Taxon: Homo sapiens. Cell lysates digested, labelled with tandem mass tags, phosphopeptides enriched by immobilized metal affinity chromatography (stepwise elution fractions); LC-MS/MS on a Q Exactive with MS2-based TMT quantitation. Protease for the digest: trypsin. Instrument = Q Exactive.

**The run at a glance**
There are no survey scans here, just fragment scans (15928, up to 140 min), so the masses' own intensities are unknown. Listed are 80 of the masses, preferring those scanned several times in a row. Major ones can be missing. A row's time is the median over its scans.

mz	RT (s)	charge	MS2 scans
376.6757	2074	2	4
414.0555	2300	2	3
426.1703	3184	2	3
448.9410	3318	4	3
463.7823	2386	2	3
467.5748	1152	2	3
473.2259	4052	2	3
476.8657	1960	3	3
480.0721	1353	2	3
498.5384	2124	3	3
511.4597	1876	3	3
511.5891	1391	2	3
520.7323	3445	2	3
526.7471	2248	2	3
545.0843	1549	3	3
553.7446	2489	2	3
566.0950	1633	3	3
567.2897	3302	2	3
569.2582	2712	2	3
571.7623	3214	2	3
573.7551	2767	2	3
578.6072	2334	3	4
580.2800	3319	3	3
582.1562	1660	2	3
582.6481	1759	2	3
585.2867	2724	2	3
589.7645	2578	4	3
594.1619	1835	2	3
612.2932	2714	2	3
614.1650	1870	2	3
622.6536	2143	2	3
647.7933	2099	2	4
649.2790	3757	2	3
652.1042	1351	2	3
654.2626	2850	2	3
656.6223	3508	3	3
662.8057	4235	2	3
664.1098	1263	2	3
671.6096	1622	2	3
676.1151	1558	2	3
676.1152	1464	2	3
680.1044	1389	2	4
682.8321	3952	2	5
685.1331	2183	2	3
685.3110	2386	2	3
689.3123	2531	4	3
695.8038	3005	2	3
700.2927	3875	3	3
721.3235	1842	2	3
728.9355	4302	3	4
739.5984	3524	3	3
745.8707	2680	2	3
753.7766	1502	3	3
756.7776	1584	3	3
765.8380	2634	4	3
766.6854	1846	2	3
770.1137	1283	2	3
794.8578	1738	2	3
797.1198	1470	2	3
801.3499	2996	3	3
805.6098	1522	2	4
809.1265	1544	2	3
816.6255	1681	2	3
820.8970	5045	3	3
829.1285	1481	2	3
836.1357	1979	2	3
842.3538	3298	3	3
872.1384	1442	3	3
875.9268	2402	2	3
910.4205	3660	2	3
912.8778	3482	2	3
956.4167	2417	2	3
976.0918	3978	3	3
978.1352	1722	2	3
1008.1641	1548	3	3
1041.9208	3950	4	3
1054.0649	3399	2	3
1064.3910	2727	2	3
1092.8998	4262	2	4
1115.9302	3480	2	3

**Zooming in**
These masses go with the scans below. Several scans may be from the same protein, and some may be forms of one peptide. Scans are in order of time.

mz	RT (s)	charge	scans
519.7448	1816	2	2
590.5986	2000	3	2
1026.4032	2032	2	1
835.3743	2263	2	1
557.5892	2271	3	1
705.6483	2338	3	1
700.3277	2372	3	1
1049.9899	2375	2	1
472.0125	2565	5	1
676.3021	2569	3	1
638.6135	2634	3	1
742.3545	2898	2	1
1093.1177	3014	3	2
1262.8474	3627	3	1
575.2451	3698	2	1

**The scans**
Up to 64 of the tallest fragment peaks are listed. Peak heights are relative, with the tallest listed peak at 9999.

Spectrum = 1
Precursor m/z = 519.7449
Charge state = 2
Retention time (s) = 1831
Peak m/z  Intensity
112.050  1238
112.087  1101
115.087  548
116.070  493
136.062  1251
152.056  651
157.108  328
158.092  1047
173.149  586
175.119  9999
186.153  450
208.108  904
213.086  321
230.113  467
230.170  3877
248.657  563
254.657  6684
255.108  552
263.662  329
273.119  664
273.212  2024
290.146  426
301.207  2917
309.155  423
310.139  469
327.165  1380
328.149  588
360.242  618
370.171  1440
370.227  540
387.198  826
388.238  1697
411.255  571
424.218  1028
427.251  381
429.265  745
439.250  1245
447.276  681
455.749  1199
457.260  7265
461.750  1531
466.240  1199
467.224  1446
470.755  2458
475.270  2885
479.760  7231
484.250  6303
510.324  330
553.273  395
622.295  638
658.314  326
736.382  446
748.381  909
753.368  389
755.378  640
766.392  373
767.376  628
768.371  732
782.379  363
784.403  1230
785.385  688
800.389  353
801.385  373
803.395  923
Peptide candidates: {"(tmt)-ASS(ph)PPDR": "confident"}
Source protein: Arginine and glutamate-rich protein 1 (ARGLU1, Q9NWB6)
Labelled peaks:
112.09	immonium R-NH3
157.11	y1-H2O
158.09	y1-NH3
175.12	y1
213.09	internal-PD
230.17	tag ion
273.12	y2-NH3
273.21	a1
290.15	y2
301.21	b1
310.14	internal-PPD
360.24	a2
370.17	y3-NH3
370.23	b2-H2O
387.20	y3
388.24	b2
457.26	b3-H3PO4
466.24	y4-H2O
467.22	y4-NH3
470.76	p-H3PO4^2
484.25	y4
553.27	y5-H3PO4
766.39	b6-H3PO4

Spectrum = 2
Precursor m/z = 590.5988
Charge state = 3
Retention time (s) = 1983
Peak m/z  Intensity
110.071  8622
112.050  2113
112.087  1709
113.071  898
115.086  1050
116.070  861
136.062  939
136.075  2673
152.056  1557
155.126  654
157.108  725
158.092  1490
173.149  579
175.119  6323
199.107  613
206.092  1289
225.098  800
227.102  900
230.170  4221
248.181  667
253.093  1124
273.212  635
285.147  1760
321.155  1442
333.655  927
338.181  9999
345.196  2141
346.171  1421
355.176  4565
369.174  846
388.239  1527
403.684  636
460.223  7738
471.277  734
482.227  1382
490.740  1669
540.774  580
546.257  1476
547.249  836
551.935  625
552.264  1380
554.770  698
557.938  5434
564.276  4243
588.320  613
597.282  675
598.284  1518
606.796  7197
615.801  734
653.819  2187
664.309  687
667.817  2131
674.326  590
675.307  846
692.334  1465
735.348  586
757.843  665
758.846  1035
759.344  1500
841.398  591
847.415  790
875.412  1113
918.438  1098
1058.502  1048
Peptide candidates: {"(tmt)-DDHS(ph)ASRQPEYR": "confident"}
Source protein: Periphilin-1 (PPHLN1, Q8NEY8)
Labelled peaks:
110.07	immonium H
112.09	immonium R-NH3
136.08	immonium Y
157.11	y1-H2O
158.09	y1-NH3
175.12	y1
199.11	internal-PE-CO
225.10	internal-DH-CO
227.10	internal-PE
230.17	tag ion
253.09	internal-DH
321.16	y2-NH3
333.66	b4-H3PO4^2
338.18	y2
345.20	b1
369.17	b5-H3PO4^2
460.22	b2
490.74	b7-H3PO4^2
547.25	y4-NH3
554.77	b8-H3PO4^2
557.94	p-H3PO4^3
564.28	y4
597.28	b3
606.80	y10-H3PO4^2
664.31	y11-H3PO4^2
667.82	b10-H3PO4^2
674.33	y5-H2O
675.31	y5-NH3
692.33	y5
918.44	y7-NH3

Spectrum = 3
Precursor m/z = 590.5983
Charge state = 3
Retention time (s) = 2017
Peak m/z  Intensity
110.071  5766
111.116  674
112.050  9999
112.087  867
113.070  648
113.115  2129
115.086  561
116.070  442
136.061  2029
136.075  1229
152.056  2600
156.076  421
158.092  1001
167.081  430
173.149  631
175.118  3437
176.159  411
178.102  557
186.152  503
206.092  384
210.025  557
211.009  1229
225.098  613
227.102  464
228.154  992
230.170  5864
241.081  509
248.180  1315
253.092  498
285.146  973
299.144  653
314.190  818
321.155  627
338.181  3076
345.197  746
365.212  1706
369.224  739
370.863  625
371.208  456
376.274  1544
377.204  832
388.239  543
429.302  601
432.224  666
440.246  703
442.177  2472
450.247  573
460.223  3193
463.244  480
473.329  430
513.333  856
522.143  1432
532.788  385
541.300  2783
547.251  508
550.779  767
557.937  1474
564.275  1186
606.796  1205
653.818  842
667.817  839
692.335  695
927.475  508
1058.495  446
The same precursor as scan 2. The peaks in common include scan 2's b1, b2, y1, y2, y4 and y5.
Peptide candidates: {"(tmt)-DDHS(ph)ASRQPEYR": "tentative", "(tmt)-DDHSAS(ph)RQPEYR": "doubtful"}
Localization is not certain.
Source protein: Periphilin-1 (PPHLN1, Q8NEY8)
Labelled peaks (top candidate):
110.07	immonium H
112.09	immonium R-NH3
136.08	immonium Y
158.09	y1-NH3
175.12	y1
230.17	tag ion
299.14	b3^2
321.16	y2-NH3
338.18	y2
345.20	b1
432.22	a2
460.22	b2
547.25	y4-NH3
557.94	p-H3PO4^3
564.28	y4
606.80	y10-H3PO4^2
667.82	b10-H3PO4^2
692.34	y5

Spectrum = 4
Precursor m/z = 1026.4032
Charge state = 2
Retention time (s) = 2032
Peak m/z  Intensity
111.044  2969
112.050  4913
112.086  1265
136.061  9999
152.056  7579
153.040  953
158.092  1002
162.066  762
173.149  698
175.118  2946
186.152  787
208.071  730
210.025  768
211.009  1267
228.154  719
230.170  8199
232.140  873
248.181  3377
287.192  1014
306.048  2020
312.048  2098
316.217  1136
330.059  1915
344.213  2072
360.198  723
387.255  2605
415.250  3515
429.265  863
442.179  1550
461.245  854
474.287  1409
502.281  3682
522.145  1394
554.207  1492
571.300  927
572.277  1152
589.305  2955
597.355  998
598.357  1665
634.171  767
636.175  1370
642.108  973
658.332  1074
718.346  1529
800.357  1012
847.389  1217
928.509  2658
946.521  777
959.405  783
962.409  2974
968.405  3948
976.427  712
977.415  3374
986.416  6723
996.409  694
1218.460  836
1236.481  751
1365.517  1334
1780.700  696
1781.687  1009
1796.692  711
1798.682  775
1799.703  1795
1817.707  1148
Peptide candidates: {"(tmt)-GGASS(ph)SC(cam)C(cam)EEEQTQGR": "leaning", "(tmt)-GGASSS(ph)C(cam)C(cam)EEEQTQGR": "doubtful"}
Localization is not certain.
Source protein: 18S rRNA aminocarboxypropyltransferase (TSR3, Q9UJK0)
Labelled peaks (top candidate):
112.09	immonium R-NH3
158.09	y1-NH3
175.12	y1
230.17	tag ion
232.14	y2
287.19	b1
316.22	a2
344.21	b2
360.20	y3
387.26	a3
415.25	b3
461.25	y4
474.29	a4
502.28	b4
571.30	b5-H3PO4
572.28	y5-NH3
589.31	y5
658.33	b6-H3PO4
718.35	y6
847.39	y7
959.41	y8-NH3
976.43	y8
977.42	p-H3PO4^2
1236.48	b10-H3PO4
1365.52	b11-H3PO4

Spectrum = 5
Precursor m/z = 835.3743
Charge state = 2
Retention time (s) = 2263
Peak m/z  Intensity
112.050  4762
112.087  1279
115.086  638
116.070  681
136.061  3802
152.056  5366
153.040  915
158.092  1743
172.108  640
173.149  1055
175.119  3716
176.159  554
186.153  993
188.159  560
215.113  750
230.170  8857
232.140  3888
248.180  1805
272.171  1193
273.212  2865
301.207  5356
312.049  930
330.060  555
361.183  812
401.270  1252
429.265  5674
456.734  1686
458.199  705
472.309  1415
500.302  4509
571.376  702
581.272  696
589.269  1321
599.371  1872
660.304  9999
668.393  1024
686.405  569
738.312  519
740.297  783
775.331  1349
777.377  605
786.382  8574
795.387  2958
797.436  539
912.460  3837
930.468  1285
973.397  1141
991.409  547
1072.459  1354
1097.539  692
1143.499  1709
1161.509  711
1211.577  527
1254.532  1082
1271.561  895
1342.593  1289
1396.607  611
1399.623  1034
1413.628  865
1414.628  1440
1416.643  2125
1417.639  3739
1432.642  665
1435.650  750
Peptide candidates: {"(tmt)-AQAVS(ph)EDAGGNEGR": "confident"}
Source protein: Eukaryotic translation initiation factor 3 subunit B (EIF3B, P55884)
Labelled peaks:
112.09	immonium R-NH3
158.09	y1-NH3
175.12	y1
215.11	y2-NH3
230.17	tag ion
232.14	y2
273.21	a1
301.21	b1
361.18	y3
401.27	a2
429.27	b2
458.20	y4-NH3
472.31	a3
500.30	b3
571.38	a4
589.27	y6
599.37	b4
660.30	y7
668.39	b5-H3PO4
775.33	y8
786.38	p-H3PO4^2
797.44	b6-H3PO4
912.46	b7-H3PO4
973.40	y10-H3PO4
1072.46	y11-H3PO4
1097.54	b10-H3PO4
1143.50	y12-H3PO4
1211.58	b11-H3PO4
1271.56	y13-H3PO4

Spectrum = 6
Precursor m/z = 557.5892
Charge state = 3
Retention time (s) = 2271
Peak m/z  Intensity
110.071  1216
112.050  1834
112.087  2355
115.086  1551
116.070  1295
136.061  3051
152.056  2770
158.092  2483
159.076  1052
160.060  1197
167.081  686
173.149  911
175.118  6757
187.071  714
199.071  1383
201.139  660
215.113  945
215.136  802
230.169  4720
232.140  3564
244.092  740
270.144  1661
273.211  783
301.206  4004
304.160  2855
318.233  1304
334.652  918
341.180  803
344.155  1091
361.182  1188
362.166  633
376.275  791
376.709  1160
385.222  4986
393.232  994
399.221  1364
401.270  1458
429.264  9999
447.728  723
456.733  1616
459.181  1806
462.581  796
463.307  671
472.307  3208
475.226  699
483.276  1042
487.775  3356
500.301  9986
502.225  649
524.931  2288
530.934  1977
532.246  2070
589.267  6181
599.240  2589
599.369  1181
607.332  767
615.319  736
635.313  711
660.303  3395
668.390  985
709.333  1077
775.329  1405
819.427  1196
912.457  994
Peptide candidates: {"(tmt)-AQAVS(ph)EDAGGNEGR at M+1": "confident"}
Source protein: Eukaryotic translation initiation factor 3 subunit B (EIF3B, P55884)
Labelled peaks:
112.09	immonium R-NH3
158.09	y1-NH3
159.08	internal-DA-CO
175.12	y1
187.07	internal-DA
215.11	y2-NH3
230.17	tag ion
232.14	y2
244.09	internal-NE
273.21	a1
301.21	b1
344.16	y3-NH3
361.18	y3
401.27	a2
429.26	b2
472.31	a3
475.23	y4
483.28	b3-NH3
500.30	b3
532.25	y5
589.27	y6
599.37	b4
660.30	y7
668.39	b5-H3PO4
775.33	y8
912.46	b7-H3PO4

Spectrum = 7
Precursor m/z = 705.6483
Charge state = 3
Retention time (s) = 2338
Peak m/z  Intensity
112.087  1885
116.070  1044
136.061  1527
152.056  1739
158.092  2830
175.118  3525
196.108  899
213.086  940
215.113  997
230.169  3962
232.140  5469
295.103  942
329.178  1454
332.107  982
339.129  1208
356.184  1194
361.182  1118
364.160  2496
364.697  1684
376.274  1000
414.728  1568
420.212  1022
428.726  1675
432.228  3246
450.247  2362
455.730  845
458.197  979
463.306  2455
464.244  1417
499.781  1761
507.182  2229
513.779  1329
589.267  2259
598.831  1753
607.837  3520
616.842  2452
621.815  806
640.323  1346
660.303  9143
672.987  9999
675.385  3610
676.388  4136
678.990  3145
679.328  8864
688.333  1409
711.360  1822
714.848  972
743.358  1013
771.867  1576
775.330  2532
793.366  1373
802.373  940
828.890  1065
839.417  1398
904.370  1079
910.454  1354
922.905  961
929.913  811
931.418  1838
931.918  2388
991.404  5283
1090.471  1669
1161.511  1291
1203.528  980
Compared with scan 5, this peptide measures about 445.19 Da heavier. The peaks in common include scan 5's y1, y2, y3, y6, y7 and y8.
Peptide candidates: {"(tmt)-SDS(ph)RAQAVSEDAGGNEGR": "fairly confident", "(tmt)-S(ph)DSRAQAVSEDAGGNEGR": "doubtful"}
Localization is not certain.
Source protein: Eukaryotic translation initiation factor 3 subunit B (EIF3B, P55884)
Labelled peaks (top candidate):
112.09	immonium R-NH3
158.09	y1-NH3
175.12	y1
215.11	y2-NH3
230.17	tag ion
232.14	y2
329.18	b4-H3PO4^2
332.11	internal-SED
361.18	y3
364.70	b5-H3PO4^2
428.73	b6-H3PO4^2
432.23	b2
458.20	y4-NH3
464.24	b7-H3PO4^2
513.78	b8-H3PO4^2
589.27	y6
621.82	b10-H3PO4^2
660.30	y7
672.99	p-H3PO4^3
679.33	b11-H3PO4^2
714.85	b12-H3PO4^2
743.36	b13-H3PO4^2
771.87	b14-H3PO4^2
775.33	y8
793.37	y16-H3PO4^2
828.89	b15-H3PO4^2
904.37	y9
991.40	y10
1090.47	y11
1161.51	y12

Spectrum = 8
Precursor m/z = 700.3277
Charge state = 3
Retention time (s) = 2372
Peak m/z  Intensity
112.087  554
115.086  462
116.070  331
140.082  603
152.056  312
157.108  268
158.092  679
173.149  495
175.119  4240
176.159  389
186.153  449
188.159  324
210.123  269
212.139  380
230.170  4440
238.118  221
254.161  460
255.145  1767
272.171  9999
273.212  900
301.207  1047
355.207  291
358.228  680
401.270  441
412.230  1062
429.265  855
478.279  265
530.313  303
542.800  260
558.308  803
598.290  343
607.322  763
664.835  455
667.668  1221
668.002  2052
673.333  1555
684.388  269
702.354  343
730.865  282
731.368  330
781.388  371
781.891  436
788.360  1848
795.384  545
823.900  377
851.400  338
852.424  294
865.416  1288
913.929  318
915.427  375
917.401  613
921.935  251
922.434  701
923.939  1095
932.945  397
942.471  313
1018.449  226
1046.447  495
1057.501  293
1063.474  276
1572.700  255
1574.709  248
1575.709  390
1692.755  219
Peptide candidates: {"(tmt)-AGAEDDEEK(tmt)GEGT(ph)PR": "confident"}
Source protein: Zinc finger CCCH domain-containing protein 18 (ZC3H18, Q86VM9)
Labelled peaks:
112.09	immonium R-NH3
157.11	y1-H2O
158.09	y1-NH3
175.12	y1
230.17	tag ion
254.16	y2-H2O
255.15	y2-NH3
272.17	y2
273.21	a1
301.21	b1
355.21	y3-H3PO4
358.23	b2
401.27	a3
412.23	y4-H3PO4
429.27	b3
478.28	y7-H3PO4^2
530.31	a4
542.80	y8-H3PO4^2
558.31	b4
598.29	y6-H3PO4
607.32	y9-H3PO4^2
664.84	y10-H3PO4^2
667.67	p-H3PO4^3
668.00	p-H3PO4^3 isotope
673.33	b5
702.35	b9^2
730.87	b10^2
731.37	b10^2 isotope
788.36	b6
795.38	b11^2
823.90	b12^2
865.42	b13-H3PO4^2
917.40	b7
1018.45	a8
1046.45	b8

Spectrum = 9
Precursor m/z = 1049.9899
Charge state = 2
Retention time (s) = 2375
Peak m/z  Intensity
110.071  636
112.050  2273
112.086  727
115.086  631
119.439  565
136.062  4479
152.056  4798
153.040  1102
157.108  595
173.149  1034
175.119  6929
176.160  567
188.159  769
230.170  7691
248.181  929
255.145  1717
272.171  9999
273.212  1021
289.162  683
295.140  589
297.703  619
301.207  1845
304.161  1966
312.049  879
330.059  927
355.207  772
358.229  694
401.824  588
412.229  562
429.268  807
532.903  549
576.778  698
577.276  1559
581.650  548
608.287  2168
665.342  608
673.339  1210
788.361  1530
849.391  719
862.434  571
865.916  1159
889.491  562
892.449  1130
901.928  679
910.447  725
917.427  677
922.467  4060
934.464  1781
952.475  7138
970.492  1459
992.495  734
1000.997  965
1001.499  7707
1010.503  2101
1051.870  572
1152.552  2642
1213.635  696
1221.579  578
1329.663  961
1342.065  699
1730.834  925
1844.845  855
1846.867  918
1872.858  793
Same neutral mass as scan 8, at another charge and at about the same time. The peaks in common include scan 8's b1, b2, b3, b5, b6, y1 and y2.
Peptide candidates: {"(tmt)-AGAEDDEEK(tmt)GEGT(ph)PR": "confident"}
Source protein: Zinc finger CCCH domain-containing protein 18 (ZC3H18, Q86VM9)
Labelled peaks:
112.09	immonium R-NH3
157.11	y1-H2O
175.12	y1
230.17	tag ion
255.15	y2-NH3
272.17	y2
273.21	a1
301.21	b1
355.21	y3-H3PO4
358.23	b2
412.23	y4-H3PO4
429.27	b3
673.34	b5
788.36	b6
1001.00	p-H3PO4^2
1213.64	y9-H3PO4

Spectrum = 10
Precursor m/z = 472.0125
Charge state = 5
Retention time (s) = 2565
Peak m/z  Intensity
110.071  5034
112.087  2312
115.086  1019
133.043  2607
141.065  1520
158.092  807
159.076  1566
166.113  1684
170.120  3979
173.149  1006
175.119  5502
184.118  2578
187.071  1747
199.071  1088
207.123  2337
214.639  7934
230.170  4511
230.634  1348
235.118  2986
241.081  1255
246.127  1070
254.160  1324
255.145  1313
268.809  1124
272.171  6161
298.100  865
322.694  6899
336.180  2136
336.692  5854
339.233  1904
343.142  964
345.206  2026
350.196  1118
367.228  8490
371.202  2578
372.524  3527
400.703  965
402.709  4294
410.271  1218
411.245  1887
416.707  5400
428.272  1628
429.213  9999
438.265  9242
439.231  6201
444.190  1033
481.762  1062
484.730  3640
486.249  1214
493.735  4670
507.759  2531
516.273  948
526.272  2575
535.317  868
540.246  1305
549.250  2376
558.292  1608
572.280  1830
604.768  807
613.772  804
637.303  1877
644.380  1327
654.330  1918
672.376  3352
Peptide candidates: {"(tmt)-HAPHC(cam)LS(ph)EEEGEQDRPR": "confident"}
Source protein: DnaJ homolog subfamily B member 6 (DNAJB6, O75190)
Labelled peaks:
110.07	immonium H
112.09	immonium R-NH3
133.04	immonium C(cam)
158.09	y1-NH3
159.08	internal-EG-CO
175.12	y1
184.12	b1^2
187.07	internal-EG
207.12	internal-PH-CO
214.64	y3^2
230.17	tag ion
235.12	internal-PH
254.16	y2-H2O
255.15	y2-NH3
272.17	y2
336.18	y5^2
336.69	b4^2
339.23	a1
367.23	b1
400.70	y6^2
410.27	a2
411.25	y3-NH3
416.71	b5^2
428.27	y3
429.21	y7^2
438.27	b2
484.73	y8-H2O^2
493.74	y8^2
507.76	b7-H3PO4^2
526.27	y4-NH3
535.32	b3
549.25	y9-H2O^2
572.28	b8-H3PO4^2
613.77	y10-H2O^2
644.38	a4
654.33	y5-NH3
672.38	b4

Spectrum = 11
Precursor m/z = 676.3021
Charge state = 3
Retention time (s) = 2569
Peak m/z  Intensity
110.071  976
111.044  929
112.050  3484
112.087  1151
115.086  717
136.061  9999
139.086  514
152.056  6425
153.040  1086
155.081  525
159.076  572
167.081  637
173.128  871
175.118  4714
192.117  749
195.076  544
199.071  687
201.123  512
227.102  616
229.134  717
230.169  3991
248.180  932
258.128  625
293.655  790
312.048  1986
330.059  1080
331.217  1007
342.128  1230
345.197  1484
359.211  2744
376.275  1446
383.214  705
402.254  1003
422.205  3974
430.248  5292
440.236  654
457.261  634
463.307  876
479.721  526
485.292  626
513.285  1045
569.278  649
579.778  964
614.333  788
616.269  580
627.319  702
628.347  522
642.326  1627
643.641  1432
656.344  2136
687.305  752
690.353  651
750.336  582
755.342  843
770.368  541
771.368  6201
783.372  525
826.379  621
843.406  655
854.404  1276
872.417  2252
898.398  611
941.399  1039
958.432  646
Peptide candidates: {"(tmt)-EAPEDTVDAGEEGS(ph)RR": "confident"}
Source protein: Centrosomal protein of 164 kDa (CEP164, Q9UPV0)
Labelled peaks:
112.09	immonium R-NH3
173.13	internal-TV-CO
175.12	y1
201.12	internal-TV
227.10	internal-PE
229.13	y4-H3PO4^2
230.17	tag ion
293.66	y5-H3PO4^2
331.22	y2
342.13	internal-PED
359.21	b1
402.25	a2
422.21	y8-H3PO4^2
430.25	b2
457.26	y4-H3PO4
479.72	y9-H3PO4^2
579.78	y11-H3PO4^2
628.35	a4
643.64	p-H3PO4^3
656.34	b4
750.34	y14-H3PO4^2
771.37	b5
843.41	y8-H3PO4
854.40	b6-H2O
872.42	b6
958.43	y9-H3PO4

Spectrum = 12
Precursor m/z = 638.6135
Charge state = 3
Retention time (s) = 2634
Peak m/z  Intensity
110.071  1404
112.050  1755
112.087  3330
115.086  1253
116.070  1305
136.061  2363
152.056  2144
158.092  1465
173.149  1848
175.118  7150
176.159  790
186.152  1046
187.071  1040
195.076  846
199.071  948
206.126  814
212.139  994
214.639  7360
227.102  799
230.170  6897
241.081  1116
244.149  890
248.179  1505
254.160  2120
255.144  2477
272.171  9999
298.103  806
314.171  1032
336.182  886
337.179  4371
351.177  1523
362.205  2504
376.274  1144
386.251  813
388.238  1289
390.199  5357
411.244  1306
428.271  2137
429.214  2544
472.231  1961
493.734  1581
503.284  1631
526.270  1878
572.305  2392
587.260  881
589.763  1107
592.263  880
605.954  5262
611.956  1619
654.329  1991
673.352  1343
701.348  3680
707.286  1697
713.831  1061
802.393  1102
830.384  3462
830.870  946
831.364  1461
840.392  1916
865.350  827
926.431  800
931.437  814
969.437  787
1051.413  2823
Relative to scan 10, this peptide measures about 442.21 Da lighter. Shared peaks include that scan's y1, y2, y3, y3^2, y5^2, y7^2 and y8^2.
Peptide candidates: {"(tmt)-C(cam)LS(ph)EEEGEQDRPR": "confident"}
Source protein: DnaJ homolog subfamily B member 6 (DNAJB6, O75190)
Labelled peaks:
112.09	immonium R-NH3
158.09	y1-NH3
175.12	y1
187.07	internal-EG
206.13	y3-NH3^2
214.64	y3^2
230.17	tag ion
254.16	y2-H2O
255.14	y2-NH3
272.17	y2
336.18	y5^2
362.21	a1
390.20	b1
411.24	y3-NH3
428.27	y3
429.21	y7^2
493.73	y8^2
503.28	b2
526.27	y4-NH3
572.31	b3-H3PO4
605.95	p-H3PO4^3
654.33	y5-NH3
701.35	b4-H3PO4
713.83	y12-H3PO4^2
830.38	b5-H3PO4
840.39	y7-NH3
969.44	y8-NH3

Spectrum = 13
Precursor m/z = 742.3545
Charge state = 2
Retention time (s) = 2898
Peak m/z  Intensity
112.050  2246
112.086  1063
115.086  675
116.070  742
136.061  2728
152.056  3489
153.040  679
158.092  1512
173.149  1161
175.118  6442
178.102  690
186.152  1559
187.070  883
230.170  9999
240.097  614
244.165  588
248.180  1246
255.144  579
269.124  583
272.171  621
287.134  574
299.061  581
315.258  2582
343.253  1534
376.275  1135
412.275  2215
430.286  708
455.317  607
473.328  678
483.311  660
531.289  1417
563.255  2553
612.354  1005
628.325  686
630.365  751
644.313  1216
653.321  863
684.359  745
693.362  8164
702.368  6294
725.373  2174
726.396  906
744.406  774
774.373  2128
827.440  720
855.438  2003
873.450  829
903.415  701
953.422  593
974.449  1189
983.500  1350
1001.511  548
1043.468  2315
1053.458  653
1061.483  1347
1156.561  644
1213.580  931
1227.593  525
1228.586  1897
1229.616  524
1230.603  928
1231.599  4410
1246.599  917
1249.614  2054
Peptide candidates: {"(tmt)-IS(ph)AEGGEQVER": "confident"}
Source protein: Apolipoprotein L2 (APOL2, Q9BQE5)
Labelled peaks:
112.09	immonium R-NH3
158.09	y1-NH3
175.12	y1
230.17	tag ion
287.13	y2-NH3
315.26	a1
343.25	b1
412.28	b2-H3PO4
483.31	b3-H3PO4
531.29	y4
612.35	b4-H3PO4
693.36	p-H3PO4^2
726.40	b6-H3PO4
774.37	y7
855.44	b7-H3PO4
903.42	y8
953.42	b7
974.45	y9
983.50	b8-H3PO4
1043.47	y10-H3PO4

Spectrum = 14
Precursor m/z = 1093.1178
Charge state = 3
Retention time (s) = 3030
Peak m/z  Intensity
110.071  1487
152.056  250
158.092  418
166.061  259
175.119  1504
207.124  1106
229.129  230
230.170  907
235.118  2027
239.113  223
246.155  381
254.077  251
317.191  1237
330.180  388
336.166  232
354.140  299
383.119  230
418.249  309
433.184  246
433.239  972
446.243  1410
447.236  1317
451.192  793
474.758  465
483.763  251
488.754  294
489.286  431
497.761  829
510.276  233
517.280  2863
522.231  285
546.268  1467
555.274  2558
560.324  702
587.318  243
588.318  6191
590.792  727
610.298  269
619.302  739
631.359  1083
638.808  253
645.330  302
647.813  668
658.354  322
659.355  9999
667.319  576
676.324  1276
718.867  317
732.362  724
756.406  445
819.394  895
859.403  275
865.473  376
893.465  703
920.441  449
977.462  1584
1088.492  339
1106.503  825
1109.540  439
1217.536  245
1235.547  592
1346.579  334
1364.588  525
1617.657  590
Peptide candidates: {"(tmt)-SEAAAPHTDAGGGLS(ph)S(ph)DEEEGTSSQAEAAR": "confident"}
Source protein: DNA repair protein complementing XP-C cells (XPC, Q01831)
Labelled peaks:
110.07	immonium H
158.09	y1-NH3
175.12	y1
207.12	internal-PH-CO
229.13	y2-NH3
230.17	tag ion
235.12	internal-PH
239.11	internal-HT
246.16	y2
317.19	y3
336.17	internal-PHT
354.14	internal-HTD
418.25	a2
446.24	b2
447.24	b7^2
451.19	internal-PHTD
488.75	b8-H2O^2
489.29	a3
497.76	b8^2
517.28	b3
522.23	internal-PHTDA
546.27	b9-H2O^2
555.27	b9^2
560.32	a4
588.32	b4
590.79	b10^2
610.30	b11-H2O^2
619.30	b11^2
631.36	a5
638.81	b12-H2O^2
645.33	y6
647.81	b12^2
659.36	b5
667.32	b13-H2O^2
676.32	b13^2
732.36	y7
756.41	b6
819.39	y8
865.47	a7
893.47	b7
920.44	y9
977.46	y10
1088.49	y11-H2O
1106.50	y11
1109.54	b9
1217.54	y12-H2O
1235.55	y12
1346.58	y13-H2O
1364.59	y13

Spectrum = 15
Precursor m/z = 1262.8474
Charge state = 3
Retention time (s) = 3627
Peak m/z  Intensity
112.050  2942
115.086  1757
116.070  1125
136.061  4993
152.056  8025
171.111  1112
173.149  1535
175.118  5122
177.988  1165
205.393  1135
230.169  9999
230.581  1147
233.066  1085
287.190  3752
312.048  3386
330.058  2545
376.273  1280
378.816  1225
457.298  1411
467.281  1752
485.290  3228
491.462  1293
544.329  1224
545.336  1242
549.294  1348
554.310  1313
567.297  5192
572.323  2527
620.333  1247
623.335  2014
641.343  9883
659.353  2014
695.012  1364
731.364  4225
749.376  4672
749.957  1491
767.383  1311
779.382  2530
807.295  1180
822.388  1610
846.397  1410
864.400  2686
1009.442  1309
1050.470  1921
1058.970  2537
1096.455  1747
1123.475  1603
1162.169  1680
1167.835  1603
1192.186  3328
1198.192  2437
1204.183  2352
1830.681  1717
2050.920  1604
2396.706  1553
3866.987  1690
Peptide candidates: {"(tmt)-GPTSS(ph)PC(cam)EEEGDEGEEDRTS(ph)DLRDEASSVTR": "tentative", "(tmt)-GPTSS(ph)PC(cam)EEEGDEGEEDRT(ph)SDLRDEASSVTR": "doubtful", "(tmt)-GPTSSPC(cam)EEEGDEGEEDRT(ph)S(ph)DLRDEASSVTR": "doubtful"}
Localization is not certain.
Source protein: Zinc finger CCCH domain-containing protein 18 (ZC3H18, Q86VM9)
Labelled peaks (top candidate):
175.12	y1
230.17	tag ion
287.19	b1
457.30	a3
467.28	b3-H2O
485.29	b3
544.33	a4
549.29	y5
554.31	b4-H2O
567.30	y10^2
572.32	b4
620.33	y6
641.34	b5-H3PO4
731.36	y7-H2O
749.38	y7
846.40	y8-H2O
864.40	y8

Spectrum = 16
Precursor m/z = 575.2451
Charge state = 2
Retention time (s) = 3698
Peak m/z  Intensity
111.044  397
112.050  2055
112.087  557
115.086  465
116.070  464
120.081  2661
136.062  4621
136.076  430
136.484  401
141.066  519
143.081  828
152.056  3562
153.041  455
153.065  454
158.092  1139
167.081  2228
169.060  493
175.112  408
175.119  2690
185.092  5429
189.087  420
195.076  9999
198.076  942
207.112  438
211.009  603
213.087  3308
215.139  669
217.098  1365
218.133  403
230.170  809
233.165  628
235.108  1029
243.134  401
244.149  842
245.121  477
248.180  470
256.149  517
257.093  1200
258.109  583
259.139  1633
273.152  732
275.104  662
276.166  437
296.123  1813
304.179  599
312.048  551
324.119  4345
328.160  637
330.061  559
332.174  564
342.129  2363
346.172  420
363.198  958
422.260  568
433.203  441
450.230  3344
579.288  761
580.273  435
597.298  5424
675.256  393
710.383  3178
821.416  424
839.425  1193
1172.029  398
Peptide candidates: {"(ac)-ST(ph)ELFSSTR": "leaning", "(ac)-S(ph)TELFSSTR": "doubtful"}
Localization is not certain.
Source protein: M-phase inducer phosphatase 3 (CDC25C, P30307)
Labelled peaks (top candidate):
112.09	immonium R-NH3
120.08	immonium F
158.09	y1-NH3
175.12	y1
213.09	b2-H3PO4
259.14	y2-NH3
276.17	y2
342.13	b3-H3PO4
346.17	y3-NH3
363.20	y3
433.20	y4-NH3
450.23	y4
579.29	y5-H2O
580.27	y5-NH3
597.30	y5
710.38	y6
821.42	y7-H2O
839.43	y7

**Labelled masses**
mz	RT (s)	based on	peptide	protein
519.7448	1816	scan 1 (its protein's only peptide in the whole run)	(tmt)-ASS(ph)PPDR	ARGLU1 (rests on one peptide)
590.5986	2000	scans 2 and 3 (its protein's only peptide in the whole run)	(tmt)-DDHS(ph)ASRQPEYR	PPHLN1 (rests on one peptide)
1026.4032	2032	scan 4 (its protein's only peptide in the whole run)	(tmt)-GGASS(ph)SC(cam)C(cam)EEEQTQGR (site uncertain)	TSR3 (rests on one peptide)
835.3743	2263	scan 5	(tmt)-AQAVS(ph)EDAGGNEGR	EIF3B
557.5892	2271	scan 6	(tmt)-AQAVS(ph)EDAGGNEGR at M+1	EIF3B
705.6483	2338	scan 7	(tmt)-SDS(ph)RAQAVSEDAGGNEGR (site uncertain)	EIF3B
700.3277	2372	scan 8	(tmt)-AGAEDDEEK(tmt)GEGT(ph)PR	ZC3H18
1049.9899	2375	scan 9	(tmt)-AGAEDDEEK(tmt)GEGT(ph)PR	ZC3H18
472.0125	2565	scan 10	(tmt)-HAPHC(cam)LS(ph)EEEGEQDRPR	DNAJB6
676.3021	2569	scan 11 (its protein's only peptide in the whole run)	(tmt)-EAPEDTVDAGEEGS(ph)RR	CEP164 (rests on one peptide)
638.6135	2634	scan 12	(tmt)-C(cam)LS(ph)EEEGEQDRPR	DNAJB6
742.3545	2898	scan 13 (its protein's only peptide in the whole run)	(tmt)-IS(ph)AEGGEQVER	APOL2 (rests on one peptide)
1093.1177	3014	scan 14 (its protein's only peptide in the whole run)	(tmt)-SEAAAPHTDAGGGLS(ph)S(ph)DEEEGTSSQAEAAR	XPC (rests on one peptide)
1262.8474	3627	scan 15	(tmt)-GPTSS(ph)PC(cam)EEEGDEGEEDRTS(ph)DLRDEASSVTR (site uncertain)	ZC3H18
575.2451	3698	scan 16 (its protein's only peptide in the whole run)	(ac)-ST(ph)ELFSSTR (site uncertain)	CDC25C (rests on one peptide)

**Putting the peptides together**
- Scans 5, 6 and 7: 2 peptides of Eukaryotic translation initiation factor 3 subunit B (EIF3B, P55884). These scans cover residues 117-134 of its 814 residues.
- Scans 8, 9 and 15: 2 peptides of Zinc finger CCCH domain-containing protein 18 (ZC3H18, Q86VM9). These scans cover residues 91-121 and 150-164 of its 953 residues.
- Scans 10 and 12: 2 peptides of DnaJ homolog subfamily B member 6 (DNAJB6, O75190). These scans cover residues 271-287 of its 326 residues.